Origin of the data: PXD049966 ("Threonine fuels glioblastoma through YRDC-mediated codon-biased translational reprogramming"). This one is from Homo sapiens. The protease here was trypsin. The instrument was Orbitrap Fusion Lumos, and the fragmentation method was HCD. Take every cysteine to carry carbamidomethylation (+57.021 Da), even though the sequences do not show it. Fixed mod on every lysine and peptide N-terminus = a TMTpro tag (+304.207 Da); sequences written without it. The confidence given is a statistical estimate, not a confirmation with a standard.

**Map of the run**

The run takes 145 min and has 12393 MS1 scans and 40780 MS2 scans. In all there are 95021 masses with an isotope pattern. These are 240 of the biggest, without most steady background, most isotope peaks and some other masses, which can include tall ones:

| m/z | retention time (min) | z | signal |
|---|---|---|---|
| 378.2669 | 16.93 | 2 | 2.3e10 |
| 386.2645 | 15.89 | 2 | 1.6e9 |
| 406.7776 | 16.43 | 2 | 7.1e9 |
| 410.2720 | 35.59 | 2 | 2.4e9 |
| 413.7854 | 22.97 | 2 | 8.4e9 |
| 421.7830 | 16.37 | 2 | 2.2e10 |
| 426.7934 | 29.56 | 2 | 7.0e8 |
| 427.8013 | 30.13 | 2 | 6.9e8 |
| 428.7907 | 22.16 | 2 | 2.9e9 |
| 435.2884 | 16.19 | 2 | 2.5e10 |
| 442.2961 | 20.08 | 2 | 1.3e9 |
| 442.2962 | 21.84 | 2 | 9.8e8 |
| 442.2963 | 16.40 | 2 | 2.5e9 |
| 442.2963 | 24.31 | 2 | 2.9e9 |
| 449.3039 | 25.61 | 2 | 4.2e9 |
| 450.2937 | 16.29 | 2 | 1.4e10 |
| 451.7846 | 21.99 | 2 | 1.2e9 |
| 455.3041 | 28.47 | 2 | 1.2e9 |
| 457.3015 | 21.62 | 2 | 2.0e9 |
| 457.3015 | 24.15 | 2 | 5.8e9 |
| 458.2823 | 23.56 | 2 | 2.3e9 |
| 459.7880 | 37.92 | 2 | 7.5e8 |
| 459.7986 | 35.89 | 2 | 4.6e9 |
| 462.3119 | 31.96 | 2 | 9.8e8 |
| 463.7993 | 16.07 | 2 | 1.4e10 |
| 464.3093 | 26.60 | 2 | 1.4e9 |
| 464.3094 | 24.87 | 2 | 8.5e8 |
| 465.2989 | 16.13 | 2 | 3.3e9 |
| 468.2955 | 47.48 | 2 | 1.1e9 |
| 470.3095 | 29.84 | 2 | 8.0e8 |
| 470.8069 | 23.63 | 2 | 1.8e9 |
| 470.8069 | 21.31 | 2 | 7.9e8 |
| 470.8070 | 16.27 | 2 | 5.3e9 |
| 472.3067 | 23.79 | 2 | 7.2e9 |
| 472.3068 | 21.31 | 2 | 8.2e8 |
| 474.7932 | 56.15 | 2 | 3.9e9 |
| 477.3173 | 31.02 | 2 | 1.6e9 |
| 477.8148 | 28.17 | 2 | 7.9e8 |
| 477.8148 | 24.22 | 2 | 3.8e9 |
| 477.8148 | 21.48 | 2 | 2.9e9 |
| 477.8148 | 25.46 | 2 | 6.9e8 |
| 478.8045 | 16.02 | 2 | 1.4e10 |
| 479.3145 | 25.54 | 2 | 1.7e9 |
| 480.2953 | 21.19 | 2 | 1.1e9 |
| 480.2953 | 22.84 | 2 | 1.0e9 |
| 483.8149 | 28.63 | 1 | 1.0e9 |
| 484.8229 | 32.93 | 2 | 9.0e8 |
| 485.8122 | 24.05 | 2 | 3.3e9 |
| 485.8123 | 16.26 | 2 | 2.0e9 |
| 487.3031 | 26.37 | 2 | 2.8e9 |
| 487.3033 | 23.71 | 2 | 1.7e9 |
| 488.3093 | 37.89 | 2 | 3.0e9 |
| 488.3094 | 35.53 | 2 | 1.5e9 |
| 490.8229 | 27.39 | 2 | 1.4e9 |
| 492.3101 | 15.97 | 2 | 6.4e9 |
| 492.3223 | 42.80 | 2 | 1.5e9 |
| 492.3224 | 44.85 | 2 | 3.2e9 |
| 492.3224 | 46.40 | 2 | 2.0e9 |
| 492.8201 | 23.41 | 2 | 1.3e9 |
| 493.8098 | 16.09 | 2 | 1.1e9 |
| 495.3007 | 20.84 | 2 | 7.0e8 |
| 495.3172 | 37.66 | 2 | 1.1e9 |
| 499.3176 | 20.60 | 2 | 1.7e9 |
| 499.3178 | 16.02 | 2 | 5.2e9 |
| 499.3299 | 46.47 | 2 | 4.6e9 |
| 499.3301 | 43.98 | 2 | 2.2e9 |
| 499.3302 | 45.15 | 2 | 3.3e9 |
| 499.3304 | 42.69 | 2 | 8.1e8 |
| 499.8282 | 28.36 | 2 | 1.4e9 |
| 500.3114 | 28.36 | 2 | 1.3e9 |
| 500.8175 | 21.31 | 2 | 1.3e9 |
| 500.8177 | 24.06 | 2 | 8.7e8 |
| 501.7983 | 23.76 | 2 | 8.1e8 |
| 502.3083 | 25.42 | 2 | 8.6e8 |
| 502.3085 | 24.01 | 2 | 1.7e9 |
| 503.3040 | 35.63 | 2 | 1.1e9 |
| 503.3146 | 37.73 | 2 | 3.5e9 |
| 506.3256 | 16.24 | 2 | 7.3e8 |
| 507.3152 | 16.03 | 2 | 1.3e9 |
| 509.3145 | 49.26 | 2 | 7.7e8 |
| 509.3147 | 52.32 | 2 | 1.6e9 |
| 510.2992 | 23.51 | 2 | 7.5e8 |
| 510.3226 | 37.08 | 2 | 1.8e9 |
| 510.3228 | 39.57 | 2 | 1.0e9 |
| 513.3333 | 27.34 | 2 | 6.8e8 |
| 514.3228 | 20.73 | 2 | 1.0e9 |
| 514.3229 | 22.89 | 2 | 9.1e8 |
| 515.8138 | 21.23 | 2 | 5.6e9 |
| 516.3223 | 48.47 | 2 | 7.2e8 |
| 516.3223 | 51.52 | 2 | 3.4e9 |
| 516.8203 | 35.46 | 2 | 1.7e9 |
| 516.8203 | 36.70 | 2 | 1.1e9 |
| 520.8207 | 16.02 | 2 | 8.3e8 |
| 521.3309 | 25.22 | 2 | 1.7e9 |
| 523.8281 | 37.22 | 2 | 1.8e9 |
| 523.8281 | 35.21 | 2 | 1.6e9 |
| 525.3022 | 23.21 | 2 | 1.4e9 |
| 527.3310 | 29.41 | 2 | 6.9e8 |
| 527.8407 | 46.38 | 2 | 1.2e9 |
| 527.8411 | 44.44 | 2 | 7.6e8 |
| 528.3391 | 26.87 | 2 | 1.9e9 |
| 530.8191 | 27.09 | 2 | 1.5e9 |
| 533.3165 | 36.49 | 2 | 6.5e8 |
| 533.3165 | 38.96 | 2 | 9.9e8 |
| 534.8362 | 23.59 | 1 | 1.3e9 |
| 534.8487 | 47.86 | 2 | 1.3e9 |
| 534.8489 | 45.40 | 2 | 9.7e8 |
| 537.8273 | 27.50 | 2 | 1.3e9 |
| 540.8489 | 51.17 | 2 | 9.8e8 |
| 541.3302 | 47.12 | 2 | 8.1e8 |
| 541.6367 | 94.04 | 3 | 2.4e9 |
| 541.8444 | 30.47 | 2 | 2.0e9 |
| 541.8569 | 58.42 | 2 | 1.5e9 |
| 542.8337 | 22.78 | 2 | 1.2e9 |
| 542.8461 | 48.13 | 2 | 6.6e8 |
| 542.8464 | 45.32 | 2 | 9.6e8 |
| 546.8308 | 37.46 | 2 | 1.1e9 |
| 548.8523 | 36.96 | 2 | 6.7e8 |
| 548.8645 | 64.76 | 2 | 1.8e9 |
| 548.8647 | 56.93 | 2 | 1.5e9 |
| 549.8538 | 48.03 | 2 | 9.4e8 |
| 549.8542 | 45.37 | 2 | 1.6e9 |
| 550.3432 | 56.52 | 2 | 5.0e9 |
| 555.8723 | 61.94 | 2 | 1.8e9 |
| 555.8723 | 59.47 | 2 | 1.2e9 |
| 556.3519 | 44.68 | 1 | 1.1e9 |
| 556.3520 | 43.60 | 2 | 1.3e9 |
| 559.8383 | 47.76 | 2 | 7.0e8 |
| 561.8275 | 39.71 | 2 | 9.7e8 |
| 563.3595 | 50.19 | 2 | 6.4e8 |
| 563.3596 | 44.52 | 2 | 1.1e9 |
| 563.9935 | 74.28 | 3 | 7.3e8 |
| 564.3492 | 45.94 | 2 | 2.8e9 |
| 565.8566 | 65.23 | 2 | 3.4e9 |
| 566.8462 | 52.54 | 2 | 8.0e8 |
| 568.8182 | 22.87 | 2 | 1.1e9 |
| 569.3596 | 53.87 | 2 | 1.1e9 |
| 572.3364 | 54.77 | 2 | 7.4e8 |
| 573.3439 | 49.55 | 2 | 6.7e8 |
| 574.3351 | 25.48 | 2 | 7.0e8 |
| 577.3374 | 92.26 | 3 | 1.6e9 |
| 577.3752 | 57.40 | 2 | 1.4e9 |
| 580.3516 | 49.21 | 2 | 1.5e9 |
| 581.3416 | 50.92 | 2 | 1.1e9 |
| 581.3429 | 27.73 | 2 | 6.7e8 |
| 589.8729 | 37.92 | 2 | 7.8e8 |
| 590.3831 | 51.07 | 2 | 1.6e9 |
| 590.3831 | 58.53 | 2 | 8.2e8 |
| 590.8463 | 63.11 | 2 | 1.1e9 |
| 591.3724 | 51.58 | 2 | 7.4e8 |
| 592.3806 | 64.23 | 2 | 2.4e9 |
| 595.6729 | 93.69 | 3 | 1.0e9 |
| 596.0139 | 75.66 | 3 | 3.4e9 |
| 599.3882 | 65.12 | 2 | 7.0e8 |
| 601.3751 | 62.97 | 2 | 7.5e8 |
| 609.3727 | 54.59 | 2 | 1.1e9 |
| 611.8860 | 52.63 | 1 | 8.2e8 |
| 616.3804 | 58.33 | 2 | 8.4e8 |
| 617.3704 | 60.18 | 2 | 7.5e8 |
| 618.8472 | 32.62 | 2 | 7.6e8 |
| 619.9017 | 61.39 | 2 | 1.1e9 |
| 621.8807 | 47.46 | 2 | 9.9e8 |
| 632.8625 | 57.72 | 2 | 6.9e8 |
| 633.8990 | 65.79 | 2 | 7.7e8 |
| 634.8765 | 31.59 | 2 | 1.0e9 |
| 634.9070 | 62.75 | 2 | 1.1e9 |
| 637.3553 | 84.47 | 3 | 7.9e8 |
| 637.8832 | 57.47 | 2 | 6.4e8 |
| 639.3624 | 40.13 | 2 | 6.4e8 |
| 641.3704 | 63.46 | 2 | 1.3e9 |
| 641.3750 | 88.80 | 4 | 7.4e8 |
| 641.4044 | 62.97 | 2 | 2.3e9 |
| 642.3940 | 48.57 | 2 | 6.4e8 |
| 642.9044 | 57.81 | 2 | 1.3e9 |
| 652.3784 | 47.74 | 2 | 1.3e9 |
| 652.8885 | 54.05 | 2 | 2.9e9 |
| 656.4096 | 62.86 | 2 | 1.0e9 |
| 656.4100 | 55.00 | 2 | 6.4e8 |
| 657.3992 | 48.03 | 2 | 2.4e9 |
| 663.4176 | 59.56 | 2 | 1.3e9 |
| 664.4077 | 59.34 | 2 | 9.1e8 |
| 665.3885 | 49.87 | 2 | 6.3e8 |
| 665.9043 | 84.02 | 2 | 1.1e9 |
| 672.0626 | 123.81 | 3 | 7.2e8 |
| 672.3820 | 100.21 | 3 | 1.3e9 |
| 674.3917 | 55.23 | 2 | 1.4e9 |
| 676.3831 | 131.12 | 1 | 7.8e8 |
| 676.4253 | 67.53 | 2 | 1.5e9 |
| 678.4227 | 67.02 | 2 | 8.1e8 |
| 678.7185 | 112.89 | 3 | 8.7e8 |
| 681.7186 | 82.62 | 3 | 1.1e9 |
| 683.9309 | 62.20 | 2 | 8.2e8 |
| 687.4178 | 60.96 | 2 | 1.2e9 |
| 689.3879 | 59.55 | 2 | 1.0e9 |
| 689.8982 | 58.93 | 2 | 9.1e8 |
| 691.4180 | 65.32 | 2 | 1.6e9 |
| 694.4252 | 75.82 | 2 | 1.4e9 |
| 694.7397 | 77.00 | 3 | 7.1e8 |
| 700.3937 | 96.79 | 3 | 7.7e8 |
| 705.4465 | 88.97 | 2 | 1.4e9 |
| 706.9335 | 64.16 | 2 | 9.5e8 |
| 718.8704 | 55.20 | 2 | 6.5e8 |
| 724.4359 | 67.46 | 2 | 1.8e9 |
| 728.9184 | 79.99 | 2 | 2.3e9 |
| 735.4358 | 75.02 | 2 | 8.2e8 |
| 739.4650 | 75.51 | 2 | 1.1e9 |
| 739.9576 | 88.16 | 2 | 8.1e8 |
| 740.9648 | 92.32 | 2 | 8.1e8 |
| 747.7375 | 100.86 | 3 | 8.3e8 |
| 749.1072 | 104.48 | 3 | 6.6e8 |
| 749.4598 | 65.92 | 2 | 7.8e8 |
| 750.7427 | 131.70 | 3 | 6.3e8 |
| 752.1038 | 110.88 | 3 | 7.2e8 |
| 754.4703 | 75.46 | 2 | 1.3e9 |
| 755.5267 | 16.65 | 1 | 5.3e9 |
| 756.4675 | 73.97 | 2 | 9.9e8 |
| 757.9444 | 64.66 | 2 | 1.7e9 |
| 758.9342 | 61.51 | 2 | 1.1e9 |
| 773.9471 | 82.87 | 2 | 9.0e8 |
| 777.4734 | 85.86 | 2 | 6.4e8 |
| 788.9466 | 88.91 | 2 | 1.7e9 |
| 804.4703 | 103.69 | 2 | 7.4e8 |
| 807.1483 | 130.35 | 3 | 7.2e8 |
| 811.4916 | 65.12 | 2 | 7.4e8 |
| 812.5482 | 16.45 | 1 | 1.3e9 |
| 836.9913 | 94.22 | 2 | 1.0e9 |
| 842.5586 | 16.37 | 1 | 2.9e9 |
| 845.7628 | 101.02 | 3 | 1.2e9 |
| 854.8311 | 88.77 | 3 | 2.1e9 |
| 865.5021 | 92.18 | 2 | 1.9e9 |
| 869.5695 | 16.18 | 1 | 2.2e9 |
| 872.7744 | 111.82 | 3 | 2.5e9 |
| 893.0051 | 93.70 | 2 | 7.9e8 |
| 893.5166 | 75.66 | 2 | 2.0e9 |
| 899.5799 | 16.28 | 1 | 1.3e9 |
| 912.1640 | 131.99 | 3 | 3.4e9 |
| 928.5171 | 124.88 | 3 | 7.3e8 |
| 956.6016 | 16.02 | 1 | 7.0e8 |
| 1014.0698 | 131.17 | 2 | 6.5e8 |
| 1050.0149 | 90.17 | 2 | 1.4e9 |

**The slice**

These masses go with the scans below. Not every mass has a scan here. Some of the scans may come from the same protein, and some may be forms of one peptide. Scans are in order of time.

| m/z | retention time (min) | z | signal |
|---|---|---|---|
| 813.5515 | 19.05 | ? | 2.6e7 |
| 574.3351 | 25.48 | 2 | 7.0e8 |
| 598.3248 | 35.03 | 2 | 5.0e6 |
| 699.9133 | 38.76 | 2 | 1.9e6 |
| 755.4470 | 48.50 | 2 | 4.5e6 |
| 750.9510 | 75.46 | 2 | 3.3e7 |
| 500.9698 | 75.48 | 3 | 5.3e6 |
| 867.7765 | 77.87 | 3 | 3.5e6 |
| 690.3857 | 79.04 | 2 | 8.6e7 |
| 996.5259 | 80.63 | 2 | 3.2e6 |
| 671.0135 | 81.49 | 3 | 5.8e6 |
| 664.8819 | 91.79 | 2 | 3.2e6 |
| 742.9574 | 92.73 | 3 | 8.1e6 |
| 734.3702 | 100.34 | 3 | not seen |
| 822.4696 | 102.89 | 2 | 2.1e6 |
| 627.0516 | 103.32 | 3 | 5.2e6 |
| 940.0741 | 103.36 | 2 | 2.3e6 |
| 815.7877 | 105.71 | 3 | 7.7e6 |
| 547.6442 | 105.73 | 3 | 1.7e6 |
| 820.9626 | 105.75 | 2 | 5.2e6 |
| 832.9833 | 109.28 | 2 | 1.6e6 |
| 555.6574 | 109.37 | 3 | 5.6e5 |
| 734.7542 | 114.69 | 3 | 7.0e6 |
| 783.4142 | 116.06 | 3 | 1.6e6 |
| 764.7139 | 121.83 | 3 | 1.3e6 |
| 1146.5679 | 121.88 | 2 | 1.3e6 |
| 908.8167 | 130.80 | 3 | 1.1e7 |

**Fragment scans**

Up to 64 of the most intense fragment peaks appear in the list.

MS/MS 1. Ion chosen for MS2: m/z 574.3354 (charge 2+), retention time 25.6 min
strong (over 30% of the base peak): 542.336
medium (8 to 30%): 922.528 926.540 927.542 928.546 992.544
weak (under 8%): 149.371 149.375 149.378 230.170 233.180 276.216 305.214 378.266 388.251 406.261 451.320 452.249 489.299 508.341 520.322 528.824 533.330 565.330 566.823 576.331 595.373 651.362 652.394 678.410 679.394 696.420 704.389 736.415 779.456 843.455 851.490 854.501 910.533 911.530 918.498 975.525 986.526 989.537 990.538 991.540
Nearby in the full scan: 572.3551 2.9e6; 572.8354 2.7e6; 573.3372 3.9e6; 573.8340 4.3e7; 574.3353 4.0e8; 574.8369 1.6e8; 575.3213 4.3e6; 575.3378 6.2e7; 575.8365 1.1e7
Peak annotations: no assignments
Top candidate: no peptide assigned

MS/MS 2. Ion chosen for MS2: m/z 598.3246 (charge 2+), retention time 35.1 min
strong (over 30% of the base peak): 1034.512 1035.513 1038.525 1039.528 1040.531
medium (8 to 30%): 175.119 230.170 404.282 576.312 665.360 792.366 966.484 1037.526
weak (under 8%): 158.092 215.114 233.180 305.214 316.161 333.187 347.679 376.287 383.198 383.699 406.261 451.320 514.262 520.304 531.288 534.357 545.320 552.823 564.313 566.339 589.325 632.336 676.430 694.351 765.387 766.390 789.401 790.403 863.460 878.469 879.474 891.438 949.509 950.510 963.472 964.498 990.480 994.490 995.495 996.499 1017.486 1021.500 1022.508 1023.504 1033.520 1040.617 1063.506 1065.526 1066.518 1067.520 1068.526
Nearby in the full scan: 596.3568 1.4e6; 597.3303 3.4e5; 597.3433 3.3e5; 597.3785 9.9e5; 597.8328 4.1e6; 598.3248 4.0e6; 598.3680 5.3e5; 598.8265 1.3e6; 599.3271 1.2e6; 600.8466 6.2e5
Peak annotations: 158.09 is y1-NH3, 175.12 is y1, 215.11 is y2-NH3, 305.21 is cleaved tag, 316.16 is y3-NH3, 333.19 is y3, 376.29 is a1, 404.28 is b1, 514.26 is y5-NH3, 531.29 is y5, 564.31 is b2, 632.34 is y6, 665.36 is b3, 792.37 is y7, 863.46 is b5
Top candidate: VCTPTTGR (confidence 99%)
Apparently also in the isolation window: TCQALAAR, charge 2, m/z 597.83; its peaks: 694.35 is b3, 765.39 is b4, 789.40 is y7, 878.47 is b5, 949.51 is b6

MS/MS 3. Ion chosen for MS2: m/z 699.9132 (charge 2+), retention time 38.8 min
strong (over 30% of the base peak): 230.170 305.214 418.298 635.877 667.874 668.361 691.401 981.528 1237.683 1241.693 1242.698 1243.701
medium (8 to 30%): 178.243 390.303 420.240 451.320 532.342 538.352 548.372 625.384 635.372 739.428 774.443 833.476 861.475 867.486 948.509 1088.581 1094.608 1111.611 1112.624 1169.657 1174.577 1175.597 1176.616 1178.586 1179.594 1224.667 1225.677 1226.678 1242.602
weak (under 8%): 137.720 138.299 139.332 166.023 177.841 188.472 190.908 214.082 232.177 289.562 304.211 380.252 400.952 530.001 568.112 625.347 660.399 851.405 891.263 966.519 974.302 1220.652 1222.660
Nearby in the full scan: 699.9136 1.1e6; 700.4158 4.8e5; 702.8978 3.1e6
Peak annotations: 305.21 is cleaved tag, 390.30 is a1, 418.30 is b1, 451.32 is y1, 532.34 is b2, 538.35 is y2, 625.38 is y3, 660.40 is b3, 691.40 is precursor-NH3 2+, 739.43 is y4, 774.44 is b4, 833.48 is a5, 861.48 is b5, 867.49 is y5, 948.51 is b6, 981.53 is y6
Top candidate: INQNSSK (confidence 99%)

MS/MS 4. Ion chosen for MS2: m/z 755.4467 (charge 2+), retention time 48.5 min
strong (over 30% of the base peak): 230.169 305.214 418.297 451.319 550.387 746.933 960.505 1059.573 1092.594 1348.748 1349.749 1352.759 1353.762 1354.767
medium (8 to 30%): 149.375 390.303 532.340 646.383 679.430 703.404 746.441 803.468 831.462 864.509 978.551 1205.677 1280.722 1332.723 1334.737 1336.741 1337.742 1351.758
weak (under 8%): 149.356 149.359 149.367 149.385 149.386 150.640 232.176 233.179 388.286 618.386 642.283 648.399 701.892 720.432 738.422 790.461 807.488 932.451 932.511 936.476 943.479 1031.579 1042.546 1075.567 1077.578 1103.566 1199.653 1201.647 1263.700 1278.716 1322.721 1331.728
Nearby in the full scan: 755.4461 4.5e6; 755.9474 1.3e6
Peak annotations: 305.21 is cleaved tag, 390.30 is a1, 418.30 is b1, 451.32 is y1, 532.34 is b2, 550.39 is y2, 618.39 is a3, 646.38 is b3, 679.43 is y3, 703.40 is b4, 746.44 is precursor-H2O 2+, 746.93 is precursor-NH3 2+, 790.46 is y4-NH3, 803.47 is a5, 807.49 is y4, 831.46 is b5, 864.51 is y5, 932.51 is a6, 943.48 is b6-NH3, 960.51 is b6, 978.55 is y6, 1031.58 is a7, 1042.55 is b7-NH3, 1059.57 is b7, 1075.57 is y7-NH3, 1092.59 is y7
Top candidate: INNGQEVK (confidence 99%)

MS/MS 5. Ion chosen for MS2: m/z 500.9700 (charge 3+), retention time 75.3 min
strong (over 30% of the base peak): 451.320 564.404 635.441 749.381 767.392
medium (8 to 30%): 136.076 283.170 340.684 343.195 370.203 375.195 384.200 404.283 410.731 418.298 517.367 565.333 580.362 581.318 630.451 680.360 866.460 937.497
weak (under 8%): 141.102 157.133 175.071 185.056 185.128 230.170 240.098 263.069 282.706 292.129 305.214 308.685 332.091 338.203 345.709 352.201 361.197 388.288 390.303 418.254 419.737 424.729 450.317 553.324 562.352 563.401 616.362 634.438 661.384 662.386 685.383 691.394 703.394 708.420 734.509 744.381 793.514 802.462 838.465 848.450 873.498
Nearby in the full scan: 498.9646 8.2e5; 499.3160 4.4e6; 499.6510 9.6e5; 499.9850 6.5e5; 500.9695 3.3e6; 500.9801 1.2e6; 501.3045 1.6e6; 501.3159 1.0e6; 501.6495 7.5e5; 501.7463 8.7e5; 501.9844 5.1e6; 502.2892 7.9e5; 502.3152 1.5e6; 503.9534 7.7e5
Peak annotations: 157.13 is int. AL-CO, 185.13 is int. AL, 263.07 is int. M[+15.9949]D, 282.71 is y2 2+, 305.21 is cleaved tag, 390.30 is a1, 418.30 is b1, 451.32 is y1, 564.40 is y2, 565.33 is b2, 616.36 is b3-CH4SO, 635.44 is y3, 680.36 is b3, 703.39 is b4-CH4SO, 734.51 is y4, 749.38 is b4-H2O, 767.39 is b4, 802.46 is b5-CH4SO, 838.47 is a5, 848.45 is b5-H2O, 866.46 is b5, 873.50 is b6-CH4SO, 937.50 is b6
Top candidate: LM[+15.9949]DSVALK (confidence 99%)

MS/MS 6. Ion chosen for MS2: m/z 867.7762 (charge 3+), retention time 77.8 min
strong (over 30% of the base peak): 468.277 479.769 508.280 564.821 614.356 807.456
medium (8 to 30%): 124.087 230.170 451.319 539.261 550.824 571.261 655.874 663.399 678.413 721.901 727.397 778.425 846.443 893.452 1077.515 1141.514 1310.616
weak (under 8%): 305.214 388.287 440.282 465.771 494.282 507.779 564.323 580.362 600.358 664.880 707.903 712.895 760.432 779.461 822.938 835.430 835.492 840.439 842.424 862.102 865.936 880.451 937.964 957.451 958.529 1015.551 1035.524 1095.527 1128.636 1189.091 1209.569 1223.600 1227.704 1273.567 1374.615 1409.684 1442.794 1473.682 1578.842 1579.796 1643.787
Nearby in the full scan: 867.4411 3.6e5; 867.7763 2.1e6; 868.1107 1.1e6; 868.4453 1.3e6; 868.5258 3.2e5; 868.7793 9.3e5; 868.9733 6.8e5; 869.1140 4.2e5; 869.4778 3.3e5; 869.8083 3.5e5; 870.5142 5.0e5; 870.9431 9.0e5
Peak annotations: no assignments
Top candidate: none found

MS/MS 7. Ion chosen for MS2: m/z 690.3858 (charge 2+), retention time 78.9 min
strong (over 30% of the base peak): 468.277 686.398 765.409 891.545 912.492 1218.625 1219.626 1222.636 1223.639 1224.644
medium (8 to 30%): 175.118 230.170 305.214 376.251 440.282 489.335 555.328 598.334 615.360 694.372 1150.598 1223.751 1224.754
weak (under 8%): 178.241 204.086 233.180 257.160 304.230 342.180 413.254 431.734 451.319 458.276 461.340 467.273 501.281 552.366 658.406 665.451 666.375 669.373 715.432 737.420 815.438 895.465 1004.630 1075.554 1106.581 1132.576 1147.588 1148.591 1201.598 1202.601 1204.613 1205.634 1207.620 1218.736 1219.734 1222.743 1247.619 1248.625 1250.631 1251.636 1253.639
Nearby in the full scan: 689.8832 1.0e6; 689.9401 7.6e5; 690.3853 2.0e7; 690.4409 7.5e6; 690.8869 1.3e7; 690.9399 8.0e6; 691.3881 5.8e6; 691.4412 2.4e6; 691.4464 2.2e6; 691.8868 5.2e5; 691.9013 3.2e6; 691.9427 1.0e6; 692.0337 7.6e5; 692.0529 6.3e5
Peak annotations: 175.12 is y1, 257.16 is y2-NH3, 305.21 is cleaved tag, 342.18 is int. PPF, 440.28 is a1, 468.28 is b1, 501.28 is y4-NH3, 598.33 is y5-NH3, 615.36 is y5, 666.38 is a3, 669.37 is y6-NH3, 686.40 is y6, 694.37 is b3, 765.41 is b4, 815.44 is y7, 895.47 is y8-NH3, 912.49 is y8, 1106.58 is b7
Top candidate: YPEAPPFVR (confidence 99%)

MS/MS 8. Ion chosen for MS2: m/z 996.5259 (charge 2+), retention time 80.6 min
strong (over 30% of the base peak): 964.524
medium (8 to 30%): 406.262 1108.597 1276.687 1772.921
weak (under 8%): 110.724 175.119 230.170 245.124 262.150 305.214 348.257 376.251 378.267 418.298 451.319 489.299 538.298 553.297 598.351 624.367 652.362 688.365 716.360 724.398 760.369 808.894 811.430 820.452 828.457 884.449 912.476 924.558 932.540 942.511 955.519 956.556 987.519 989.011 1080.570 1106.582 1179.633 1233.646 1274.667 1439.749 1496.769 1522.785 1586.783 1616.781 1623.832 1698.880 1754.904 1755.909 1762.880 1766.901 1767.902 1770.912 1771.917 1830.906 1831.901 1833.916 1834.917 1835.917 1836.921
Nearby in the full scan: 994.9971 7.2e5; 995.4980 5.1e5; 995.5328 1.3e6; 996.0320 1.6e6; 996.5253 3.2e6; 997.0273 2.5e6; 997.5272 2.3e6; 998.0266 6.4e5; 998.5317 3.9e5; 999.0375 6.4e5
Peak annotations: 175.12 is y1, 245.12 is y2-NH3, 262.15 is y2, 305.21 is cleaved tag, 378.27 is a1, 406.26 is b1, 489.30 is b2-CH4SO, 538.30 is y4, 553.30 is b2, 652.36 is b3-CH4SO, 688.37 is a3, 716.36 is b3, 724.40 is y6, 811.43 is y7, 820.45 is b5-CH4SO, 884.45 is b5, 912.48 is y8, 964.52 is precursor-CH4SO 2+, 987.52 is precursor-H2O 2+, 1080.57 is b7, 1108.60 is y10, 1179.63 is y11, 1276.69 is y12, 1439.75 is y13, 1522.79 is y14-CH4SO, 1586.78 is y14
Top candidate: TM[+15.9949]YPAPVTSSVYLSR (confidence 99%)

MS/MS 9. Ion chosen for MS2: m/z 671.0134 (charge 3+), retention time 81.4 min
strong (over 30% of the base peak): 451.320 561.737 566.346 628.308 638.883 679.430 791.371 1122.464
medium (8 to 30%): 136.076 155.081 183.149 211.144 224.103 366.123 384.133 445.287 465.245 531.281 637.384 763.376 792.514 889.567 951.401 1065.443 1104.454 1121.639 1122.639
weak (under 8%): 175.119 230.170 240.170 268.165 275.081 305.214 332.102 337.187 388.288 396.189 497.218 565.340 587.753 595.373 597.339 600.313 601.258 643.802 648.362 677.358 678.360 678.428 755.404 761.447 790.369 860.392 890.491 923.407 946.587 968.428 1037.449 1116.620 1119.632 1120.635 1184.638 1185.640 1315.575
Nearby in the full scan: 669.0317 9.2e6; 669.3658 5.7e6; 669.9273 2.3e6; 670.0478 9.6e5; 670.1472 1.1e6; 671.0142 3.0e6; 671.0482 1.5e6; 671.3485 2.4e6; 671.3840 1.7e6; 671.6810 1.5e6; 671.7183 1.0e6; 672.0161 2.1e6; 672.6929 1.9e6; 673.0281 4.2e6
Peak annotations: 136.08 is immonium Y, 155.08 is int. GP, 183.15 is int. PI-CO, 211.14 is int. PI, 268.17 is int. GPI, 275.08 is int. CN, 305.21 is cleaved tag, 332.10 is int. CNG, 445.29 is y5 2+, 451.32 is y1, 465.25 is b1, 566.35 is y2, 600.31 is a2, 628.31 is b2, 679.43 is y3, 763.38 is a3, 791.37 is b3, 792.51 is y4, 889.57 is y5, 923.41 is a4, 946.59 is y6, 951.40 is b4, 1037.45 is a5, 1065.44 is b5, 1104.45 is b6-H2O, 1122.46 is b6, 1315.58 is b8-NH3
Top candidate: CYYCNGPILDK (confidence 99%)

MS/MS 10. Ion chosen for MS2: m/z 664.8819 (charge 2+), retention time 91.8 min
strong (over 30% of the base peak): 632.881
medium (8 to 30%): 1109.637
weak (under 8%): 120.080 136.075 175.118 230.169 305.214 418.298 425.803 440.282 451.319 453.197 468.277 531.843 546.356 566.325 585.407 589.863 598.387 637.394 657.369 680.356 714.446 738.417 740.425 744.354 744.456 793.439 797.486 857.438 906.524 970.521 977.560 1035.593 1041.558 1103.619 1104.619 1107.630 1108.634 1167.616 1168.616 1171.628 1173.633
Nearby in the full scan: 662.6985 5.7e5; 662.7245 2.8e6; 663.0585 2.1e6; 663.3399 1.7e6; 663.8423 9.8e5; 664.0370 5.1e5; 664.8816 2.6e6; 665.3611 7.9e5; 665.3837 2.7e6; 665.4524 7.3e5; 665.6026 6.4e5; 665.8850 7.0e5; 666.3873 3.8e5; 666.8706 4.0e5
Peak annotations: 136.08 is immonium Y, 175.12 is y1, 305.21 is cleaved tag, 440.28 is a1, 468.28 is b1, 585.41 is y5, 632.88 is precursor-CH4SO 2+, 680.36 is b3-CH4SO, 714.45 is y6, 744.35 is b3, 793.44 is b4-CH4SO, 797.49 is y7-CH4SO, 857.44 is b4, 906.52 is b5-CH4SO, 970.52 is b5, 977.56 is b6-CH4SO, 1041.56 is b6
Top candidate: YM[+15.9949]ELLALR (confidence 90%)

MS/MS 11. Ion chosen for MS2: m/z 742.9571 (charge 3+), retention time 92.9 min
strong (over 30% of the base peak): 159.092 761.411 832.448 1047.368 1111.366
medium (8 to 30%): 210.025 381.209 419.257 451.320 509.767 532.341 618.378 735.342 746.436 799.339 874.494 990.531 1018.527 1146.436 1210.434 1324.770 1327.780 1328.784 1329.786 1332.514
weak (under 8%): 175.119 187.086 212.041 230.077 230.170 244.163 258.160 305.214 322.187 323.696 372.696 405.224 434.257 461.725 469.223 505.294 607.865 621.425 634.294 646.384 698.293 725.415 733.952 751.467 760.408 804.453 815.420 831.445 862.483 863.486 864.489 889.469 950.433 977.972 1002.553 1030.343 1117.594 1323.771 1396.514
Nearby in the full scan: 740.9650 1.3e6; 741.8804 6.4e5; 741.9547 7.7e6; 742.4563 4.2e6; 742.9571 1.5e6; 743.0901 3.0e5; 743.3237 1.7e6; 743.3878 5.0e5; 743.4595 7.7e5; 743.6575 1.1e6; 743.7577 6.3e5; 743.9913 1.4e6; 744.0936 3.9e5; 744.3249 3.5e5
Peak annotations: no assignments
Top candidate: unidentified

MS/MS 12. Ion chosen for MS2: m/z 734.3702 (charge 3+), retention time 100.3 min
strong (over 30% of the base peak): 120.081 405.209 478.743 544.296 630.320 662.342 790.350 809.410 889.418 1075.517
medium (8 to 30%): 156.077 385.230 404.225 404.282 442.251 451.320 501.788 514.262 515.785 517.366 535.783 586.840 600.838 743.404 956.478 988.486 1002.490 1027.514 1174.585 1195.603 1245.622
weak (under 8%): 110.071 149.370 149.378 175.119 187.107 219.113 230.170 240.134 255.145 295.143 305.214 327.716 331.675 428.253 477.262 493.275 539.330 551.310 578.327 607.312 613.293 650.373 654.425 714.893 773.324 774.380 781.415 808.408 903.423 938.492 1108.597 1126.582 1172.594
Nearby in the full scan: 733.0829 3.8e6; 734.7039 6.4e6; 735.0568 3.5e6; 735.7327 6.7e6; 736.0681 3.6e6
Peak annotations: 120.08 is immonium F, 175.12 is y1, 187.11 is int. VS, 219.11 is int. FA, 295.14 is int. FF, 305.21 is cleaved tag, 404.23 is y4, 477.26 is b2, 613.29 is y6-NH3, 630.32 is y6, 662.34 is b4, 773.32 is y7-NH3, 781.42 is a5, 790.35 is y7, 809.41 is b5, 889.42 is y8, 956.48 is b6, 988.49 is y9, 1027.51 is b7, 1075.52 is y10, 1126.58 is b8, 1174.59 is y11, 1195.60 is b9-H2O, 1245.62 is y12
Top candidate: GDGQFFAVSVVCPETGAR (confidence 99%)

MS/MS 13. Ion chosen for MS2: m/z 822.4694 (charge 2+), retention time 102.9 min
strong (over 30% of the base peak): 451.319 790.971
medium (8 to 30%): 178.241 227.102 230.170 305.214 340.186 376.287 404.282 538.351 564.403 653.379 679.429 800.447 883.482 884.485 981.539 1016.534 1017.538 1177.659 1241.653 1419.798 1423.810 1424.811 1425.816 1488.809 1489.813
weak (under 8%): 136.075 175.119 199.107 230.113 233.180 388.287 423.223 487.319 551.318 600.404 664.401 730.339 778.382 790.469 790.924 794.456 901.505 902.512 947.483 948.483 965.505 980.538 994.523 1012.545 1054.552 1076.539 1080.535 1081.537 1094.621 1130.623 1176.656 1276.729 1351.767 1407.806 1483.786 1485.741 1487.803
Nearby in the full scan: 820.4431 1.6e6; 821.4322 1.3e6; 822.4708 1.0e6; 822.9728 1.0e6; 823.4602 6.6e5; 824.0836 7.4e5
Peak annotations: 305.21 is cleaved tag, 376.29 is a1, 404.28 is b1, 451.32 is y1, 487.32 is b2-CH4SO, 551.32 is b2, 564.40 is y2, 600.40 is b3-CH4SO, 664.40 is b3, 679.43 is y3, 790.47 is precursor-CH4SO 2+, 794.46 is y4, 901.51 is b5-CH4SO, 965.51 is b5, 980.54 is y5, 1016.53 is b6-CH4SO, 1017.54 is b6-CH4SO M+1, 1080.54 is b6, 1081.54 is b6 M+1, 1176.66 is y7-CH4SO
Top candidate: VM[+15.9949]IWDDLK (confidence 99%)

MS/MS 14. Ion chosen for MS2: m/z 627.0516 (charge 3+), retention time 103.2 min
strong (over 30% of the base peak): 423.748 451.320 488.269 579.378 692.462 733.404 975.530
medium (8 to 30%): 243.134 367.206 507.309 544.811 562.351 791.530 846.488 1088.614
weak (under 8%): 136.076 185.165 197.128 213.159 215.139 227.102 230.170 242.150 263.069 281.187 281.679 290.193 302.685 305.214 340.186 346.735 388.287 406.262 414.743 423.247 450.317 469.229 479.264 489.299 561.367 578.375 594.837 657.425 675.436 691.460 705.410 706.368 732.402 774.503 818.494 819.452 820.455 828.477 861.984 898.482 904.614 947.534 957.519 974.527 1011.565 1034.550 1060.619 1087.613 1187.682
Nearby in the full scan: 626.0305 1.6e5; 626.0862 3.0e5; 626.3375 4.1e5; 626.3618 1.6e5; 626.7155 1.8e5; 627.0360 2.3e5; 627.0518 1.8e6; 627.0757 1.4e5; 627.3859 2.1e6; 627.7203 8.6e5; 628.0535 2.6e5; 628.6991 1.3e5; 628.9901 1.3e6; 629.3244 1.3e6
Peak annotations: 185.17 is int. IV-CO, 213.16 is int. IV, 215.14 is int. EL-CO, 227.10 is int. PE, 242.15 is int. LQ, 243.13 is int. EL, 281.68 is y2-NH3 2+, 290.19 is y2 2+, 305.21 is cleaved tag, 340.19 is int. PEL, 346.74 is y3 2+, 406.26 is b1, 451.32 is y1, 469.23 is int. PELE, 489.30 is b2-H2O, 507.31 is b2, 561.37 is y2-H2O, 562.35 is y2-NH3, 579.38 is y2, 675.44 is y3-NH3, 692.46 is y3, 705.41 is a4, 733.40 is b4, 774.50 is y4-NH3, 791.53 is y4, 818.49 is a5, 828.48 is b5-H2O, 846.49 is b5, 904.61 is y5, 947.53 is a6, 957.52 is b6-H2O, 975.53 is b6, 1060.62 is a7, 1088.61 is b7, 1187.68 is b8
Top candidate: TTPELEIVLQK (confidence 99%)

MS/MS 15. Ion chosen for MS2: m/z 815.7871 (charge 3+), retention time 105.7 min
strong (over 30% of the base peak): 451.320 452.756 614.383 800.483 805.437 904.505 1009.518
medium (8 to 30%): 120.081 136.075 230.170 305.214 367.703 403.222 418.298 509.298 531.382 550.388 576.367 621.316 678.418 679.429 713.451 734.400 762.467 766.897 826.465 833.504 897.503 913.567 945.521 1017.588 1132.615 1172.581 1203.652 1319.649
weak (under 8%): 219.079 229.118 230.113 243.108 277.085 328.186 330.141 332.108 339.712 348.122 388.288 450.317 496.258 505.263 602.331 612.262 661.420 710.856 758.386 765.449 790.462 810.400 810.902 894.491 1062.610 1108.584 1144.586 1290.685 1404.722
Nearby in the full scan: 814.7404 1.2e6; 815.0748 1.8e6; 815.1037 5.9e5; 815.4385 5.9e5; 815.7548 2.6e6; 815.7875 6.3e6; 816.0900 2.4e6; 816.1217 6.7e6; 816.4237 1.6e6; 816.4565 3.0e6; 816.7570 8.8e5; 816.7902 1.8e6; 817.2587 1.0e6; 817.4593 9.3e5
Peak annotations: 136.08 is immonium Y, 229.12 is int. DL, 243.11 is int. NQ, 305.21 is cleaved tag, 328.19 is int. VLD, 330.14 is int. SNQ, 451.32 is y1, 614.38 is y2, 621.32 is b3, 713.45 is y3, 734.40 is b4, 800.48 is y4, 805.44 is b5, 904.51 is b6, 913.57 is y5, 1017.59 is b7, 1132.62 is b8, 1203.65 is b9, 1290.69 is b10, 1404.72 is b11
Top candidate: SNDLAVLDASNQISVYK (confidence 99%)

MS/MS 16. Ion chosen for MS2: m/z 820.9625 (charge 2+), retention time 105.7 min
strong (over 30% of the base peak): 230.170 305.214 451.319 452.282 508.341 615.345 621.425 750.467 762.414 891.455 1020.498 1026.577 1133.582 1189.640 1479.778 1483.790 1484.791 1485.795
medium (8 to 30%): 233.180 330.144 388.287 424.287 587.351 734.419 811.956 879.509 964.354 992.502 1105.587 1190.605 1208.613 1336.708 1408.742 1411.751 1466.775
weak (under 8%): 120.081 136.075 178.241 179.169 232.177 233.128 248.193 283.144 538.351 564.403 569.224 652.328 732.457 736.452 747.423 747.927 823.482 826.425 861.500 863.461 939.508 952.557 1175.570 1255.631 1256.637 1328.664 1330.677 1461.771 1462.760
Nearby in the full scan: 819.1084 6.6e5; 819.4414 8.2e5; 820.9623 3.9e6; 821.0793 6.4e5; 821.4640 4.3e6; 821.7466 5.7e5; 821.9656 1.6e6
Peak annotations: 120.08 is immonium F, 136.08 is immonium Y, 305.21 is cleaved tag, 424.29 is a1, 451.32 is y1, 452.28 is b1, 508.34 is y2, 569.22 is int. YFEE, 587.35 is a2, 615.35 is b2, 621.43 is y3, 732.46 is y4-H2O, 734.42 is a3, 750.47 is y4, 762.41 is b3, 811.96 is precursor-H2O 2+, 861.50 is y5-H2O, 863.46 is a4, 879.51 is y5, 891.46 is b4, 992.50 is a5, 1020.50 is b5, 1026.58 is y6, 1105.59 is a6, 1133.58 is b6, 1189.64 is y7, 1190.61 is b7
Top candidate: FYFEELGK (confidence 99%)

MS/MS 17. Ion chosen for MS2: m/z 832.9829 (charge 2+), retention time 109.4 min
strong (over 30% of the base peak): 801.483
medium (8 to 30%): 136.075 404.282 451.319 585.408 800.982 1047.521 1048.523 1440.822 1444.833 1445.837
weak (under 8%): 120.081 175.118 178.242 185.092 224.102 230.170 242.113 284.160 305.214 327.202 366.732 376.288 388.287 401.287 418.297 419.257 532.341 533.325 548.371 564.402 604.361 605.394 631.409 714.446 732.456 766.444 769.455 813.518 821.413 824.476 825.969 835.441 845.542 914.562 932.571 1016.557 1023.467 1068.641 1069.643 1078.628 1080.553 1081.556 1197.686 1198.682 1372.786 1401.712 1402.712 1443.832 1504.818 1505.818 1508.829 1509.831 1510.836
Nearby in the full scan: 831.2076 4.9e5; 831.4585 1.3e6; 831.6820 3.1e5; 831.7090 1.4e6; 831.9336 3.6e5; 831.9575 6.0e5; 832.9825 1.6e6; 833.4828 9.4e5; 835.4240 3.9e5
Peak annotations: 175.12 is y1, 305.21 is cleaved tag, 376.29 is a1, 401.29 is y3, 404.28 is b1, 533.33 is b2, 585.41 is y5, 604.36 is b3, 800.98 is precursor-CH4SO 2+, 813.52 is y7, 914.56 is y8, 1016.56 is b7-CH4SO, 1068.64 is y10-CH4SO, 1080.55 is b7, 1081.56 is b7 M+1, 1197.69 is y11-CH4SO
Top candidate: VEAM[+15.9949]TLDLALLR (confidence 90%)

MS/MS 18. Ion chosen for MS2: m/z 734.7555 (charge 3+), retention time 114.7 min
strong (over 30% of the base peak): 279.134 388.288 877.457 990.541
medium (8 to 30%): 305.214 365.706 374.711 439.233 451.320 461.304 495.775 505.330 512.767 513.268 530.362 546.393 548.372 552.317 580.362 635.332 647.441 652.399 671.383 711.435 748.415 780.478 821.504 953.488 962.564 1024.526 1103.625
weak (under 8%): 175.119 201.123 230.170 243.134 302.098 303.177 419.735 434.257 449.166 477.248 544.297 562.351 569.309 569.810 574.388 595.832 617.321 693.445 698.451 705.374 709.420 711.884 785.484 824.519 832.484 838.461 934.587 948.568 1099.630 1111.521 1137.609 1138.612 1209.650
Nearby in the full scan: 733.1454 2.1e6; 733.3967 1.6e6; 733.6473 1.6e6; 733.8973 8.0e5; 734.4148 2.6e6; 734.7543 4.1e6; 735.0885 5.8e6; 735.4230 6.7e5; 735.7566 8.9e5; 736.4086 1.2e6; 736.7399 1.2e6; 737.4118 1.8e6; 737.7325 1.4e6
Peak annotations: 279.13 is y2, 305.21 is cleaved tag, 434.26 is b1, 617.32 is b3-H2O, 635.33 is b3, 647.44 is int. TIK, 711.44 is y3, 748.42 is b4, 824.52 is y4, 877.46 is b5, 962.56 is b12 2+, 990.54 is b6, 1099.63 is y7, 1103.63 is b7
Top candidate: ENSIEILSSTIKPY (confidence 99%)

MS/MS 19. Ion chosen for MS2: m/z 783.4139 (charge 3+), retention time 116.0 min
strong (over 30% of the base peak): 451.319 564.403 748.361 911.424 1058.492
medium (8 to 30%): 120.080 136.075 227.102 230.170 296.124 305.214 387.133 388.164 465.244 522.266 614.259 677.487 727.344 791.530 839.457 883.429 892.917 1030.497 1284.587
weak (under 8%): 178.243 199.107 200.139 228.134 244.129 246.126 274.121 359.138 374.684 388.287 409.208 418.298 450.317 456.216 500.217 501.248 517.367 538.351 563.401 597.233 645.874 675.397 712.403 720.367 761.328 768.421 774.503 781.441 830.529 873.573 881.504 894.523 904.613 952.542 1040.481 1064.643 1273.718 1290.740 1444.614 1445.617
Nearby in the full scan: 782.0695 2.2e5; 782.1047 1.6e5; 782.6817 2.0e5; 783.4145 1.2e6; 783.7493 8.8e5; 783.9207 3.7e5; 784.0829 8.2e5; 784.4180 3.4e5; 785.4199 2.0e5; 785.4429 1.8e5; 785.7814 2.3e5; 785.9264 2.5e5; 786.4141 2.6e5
Peak annotations: 120.08 is immonium F, 136.08 is immonium Y, 199.11 is int. PE-CO, 200.14 is int. LN-CO, 227.10 is int. PE, 228.13 is int. LN, 246.13 is int. CL-CO, 274.12 is int. CL, 305.21 is cleaved tag, 387.13 is int. PEC, 388.16 is int. CLN, 451.32 is y1, 465.24 is b1, 500.22 is int. PECL, 501.25 is int. CLNL, 522.27 is b2, 564.40 is y2, 614.26 is int. PECLN, 645.87 is y8 2+, 677.49 is y3, 720.37 is a4, 727.34 is int. PECLNL, 748.36 is b4, 774.50 is y4-NH3, 791.53 is y4, 883.43 is a5, 904.61 is y5, 911.42 is b5, 1030.50 is a6, 1040.48 is b6-H2O, 1058.49 is b6, 1064.64 is y6, 1273.72 is y8-NH3, 1284.59 is b8, 1290.74 is y8, 1444.61 is b9, 1445.62 is b9 M+1
Top candidate: CGPEYFPECLNLIK (confidence 99%)

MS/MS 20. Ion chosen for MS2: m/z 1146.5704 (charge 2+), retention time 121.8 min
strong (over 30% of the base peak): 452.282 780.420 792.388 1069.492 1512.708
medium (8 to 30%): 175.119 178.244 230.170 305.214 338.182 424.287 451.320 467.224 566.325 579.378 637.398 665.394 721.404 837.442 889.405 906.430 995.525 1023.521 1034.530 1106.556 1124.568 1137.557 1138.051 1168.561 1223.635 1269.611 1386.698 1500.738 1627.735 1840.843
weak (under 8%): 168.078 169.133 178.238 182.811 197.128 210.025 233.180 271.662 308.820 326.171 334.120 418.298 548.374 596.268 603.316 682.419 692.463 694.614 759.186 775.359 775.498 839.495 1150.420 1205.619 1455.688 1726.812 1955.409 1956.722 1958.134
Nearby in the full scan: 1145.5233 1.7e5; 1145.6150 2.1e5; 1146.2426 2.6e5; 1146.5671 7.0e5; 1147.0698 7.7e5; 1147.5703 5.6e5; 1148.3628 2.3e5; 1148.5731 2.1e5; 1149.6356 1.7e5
Peak annotations: 169.13 is int. PV-CO, 175.12 is y1, 197.13 is int. PV, 305.21 is cleaved tag, 326.17 is int. PVE, 338.18 is y2, 424.29 is a1, 452.28 is b1, 467.22 is y3, 566.33 is b2, 596.27 is y4, 637.40 is a3, 665.39 is b3, 775.36 is y6-NH3, 780.42 is b4, 792.39 is y6, 837.44 is b5, 889.41 is y7-NH3, 906.43 is y7, 995.53 is a6, 1023.52 is b6, 1069.49 is y8, 1106.56 is b7-H2O, 1124.57 is b7, 1137.56 is precursor-H2O 2+, 1138.05 is precursor-NH3 2+, 1168.56 is y9, 1205.62 is b8-H2O, 1223.64 is b8, 1269.61 is y10, 1386.70 is b9, 1455.69 is y11, 1500.74 is b10, 1512.71 is y12, 1627.74 is y13, 1726.81 is y14, 1840.84 is y15
Top candidate: FNVDGWTVYNPVEEYR (confidence 99%)

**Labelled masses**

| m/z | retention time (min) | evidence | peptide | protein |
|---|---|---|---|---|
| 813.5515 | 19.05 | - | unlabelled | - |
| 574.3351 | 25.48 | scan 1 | unlabelled | - |
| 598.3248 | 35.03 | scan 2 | VCTPTTGR | THUMPD3 |
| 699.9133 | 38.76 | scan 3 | INQNSSK | THUMPD3 |
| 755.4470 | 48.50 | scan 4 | INNGQEVK | THUMPD3 |
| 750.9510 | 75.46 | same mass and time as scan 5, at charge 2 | LM[+15.9949]DSVALK | CZIB |
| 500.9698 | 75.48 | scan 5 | LM[+15.9949]DSVALK | CZIB |
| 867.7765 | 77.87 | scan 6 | unlabelled | - |
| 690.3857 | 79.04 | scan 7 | YPEAPPFVR | UBE2V1 |
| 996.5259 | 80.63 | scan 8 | TM[+15.9949]YPAPVTSSVYLSR | ELP1 |
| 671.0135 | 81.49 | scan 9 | CYYCNGPILDK | PXN |
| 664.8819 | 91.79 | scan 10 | YM[+15.9949]ELLALR | MTM1 |
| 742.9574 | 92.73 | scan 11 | unlabelled | - |
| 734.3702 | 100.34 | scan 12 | GDGQFFAVSVVCPETGAR | ELP1 |
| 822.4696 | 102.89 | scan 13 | VM[+15.9949]IWDDLK | WDR45B |
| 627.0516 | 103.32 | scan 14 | TTPELEIVLQK | ELP1 |
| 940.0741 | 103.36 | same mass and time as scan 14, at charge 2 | TTPELEIVLQK | ELP1 |
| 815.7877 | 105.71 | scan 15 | SNDLAVLDASNQISVYK | ELP1 |
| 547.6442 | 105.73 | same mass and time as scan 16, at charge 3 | FYFEELGK | GALNT2 |
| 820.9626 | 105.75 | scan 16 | FYFEELGK | GALNT2 |
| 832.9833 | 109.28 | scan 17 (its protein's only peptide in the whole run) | VEAM[+15.9949]TLDLALLR | WWOX (rests on one peptide) |
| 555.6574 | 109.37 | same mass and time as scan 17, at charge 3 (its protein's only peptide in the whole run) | VEAM[+15.9949]TLDLALLR | WWOX (rests on one peptide) |
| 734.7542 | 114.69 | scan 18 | ENSIEILSSTIKPY | CZIB |
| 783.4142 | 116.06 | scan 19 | CGPEYFPECLNLIK | ELP1 |
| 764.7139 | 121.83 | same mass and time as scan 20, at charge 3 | FNVDGWTVYNPVEEYR | MTM1 |
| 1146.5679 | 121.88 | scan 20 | FNVDGWTVYNPVEEYR | MTM1 |
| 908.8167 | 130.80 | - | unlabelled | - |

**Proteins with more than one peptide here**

- Scans 2, 3 and 4: 3 peptides of tRNA (guanine(6)-N(2))-methyltransferase THUMP3 (THUMPD3, Q9BV44). These scans cover residues 149-155, 158-165 and 433-440 of its 507 residues.
- Scans 5 and 18: 2 peptides of CXXC motif containing zinc binding protein (CZIB, Q9NWV4). These scans cover residues 48-55 and 73-86 of its 160 residues.
- Scans 8, 12, 14, 15 and 19: 5 peptides of Elongator complex protein 1 (ELP1, O95163). These scans cover residues 202-219, 436-452, 795-809, 847-857 and 953-966 of its 1332 residues.
- Scans 10 and 20: 2 peptides of Myotubularin (MTM1, Q13496). These scans cover residues 159-174 and 557-564 of its 603 residues.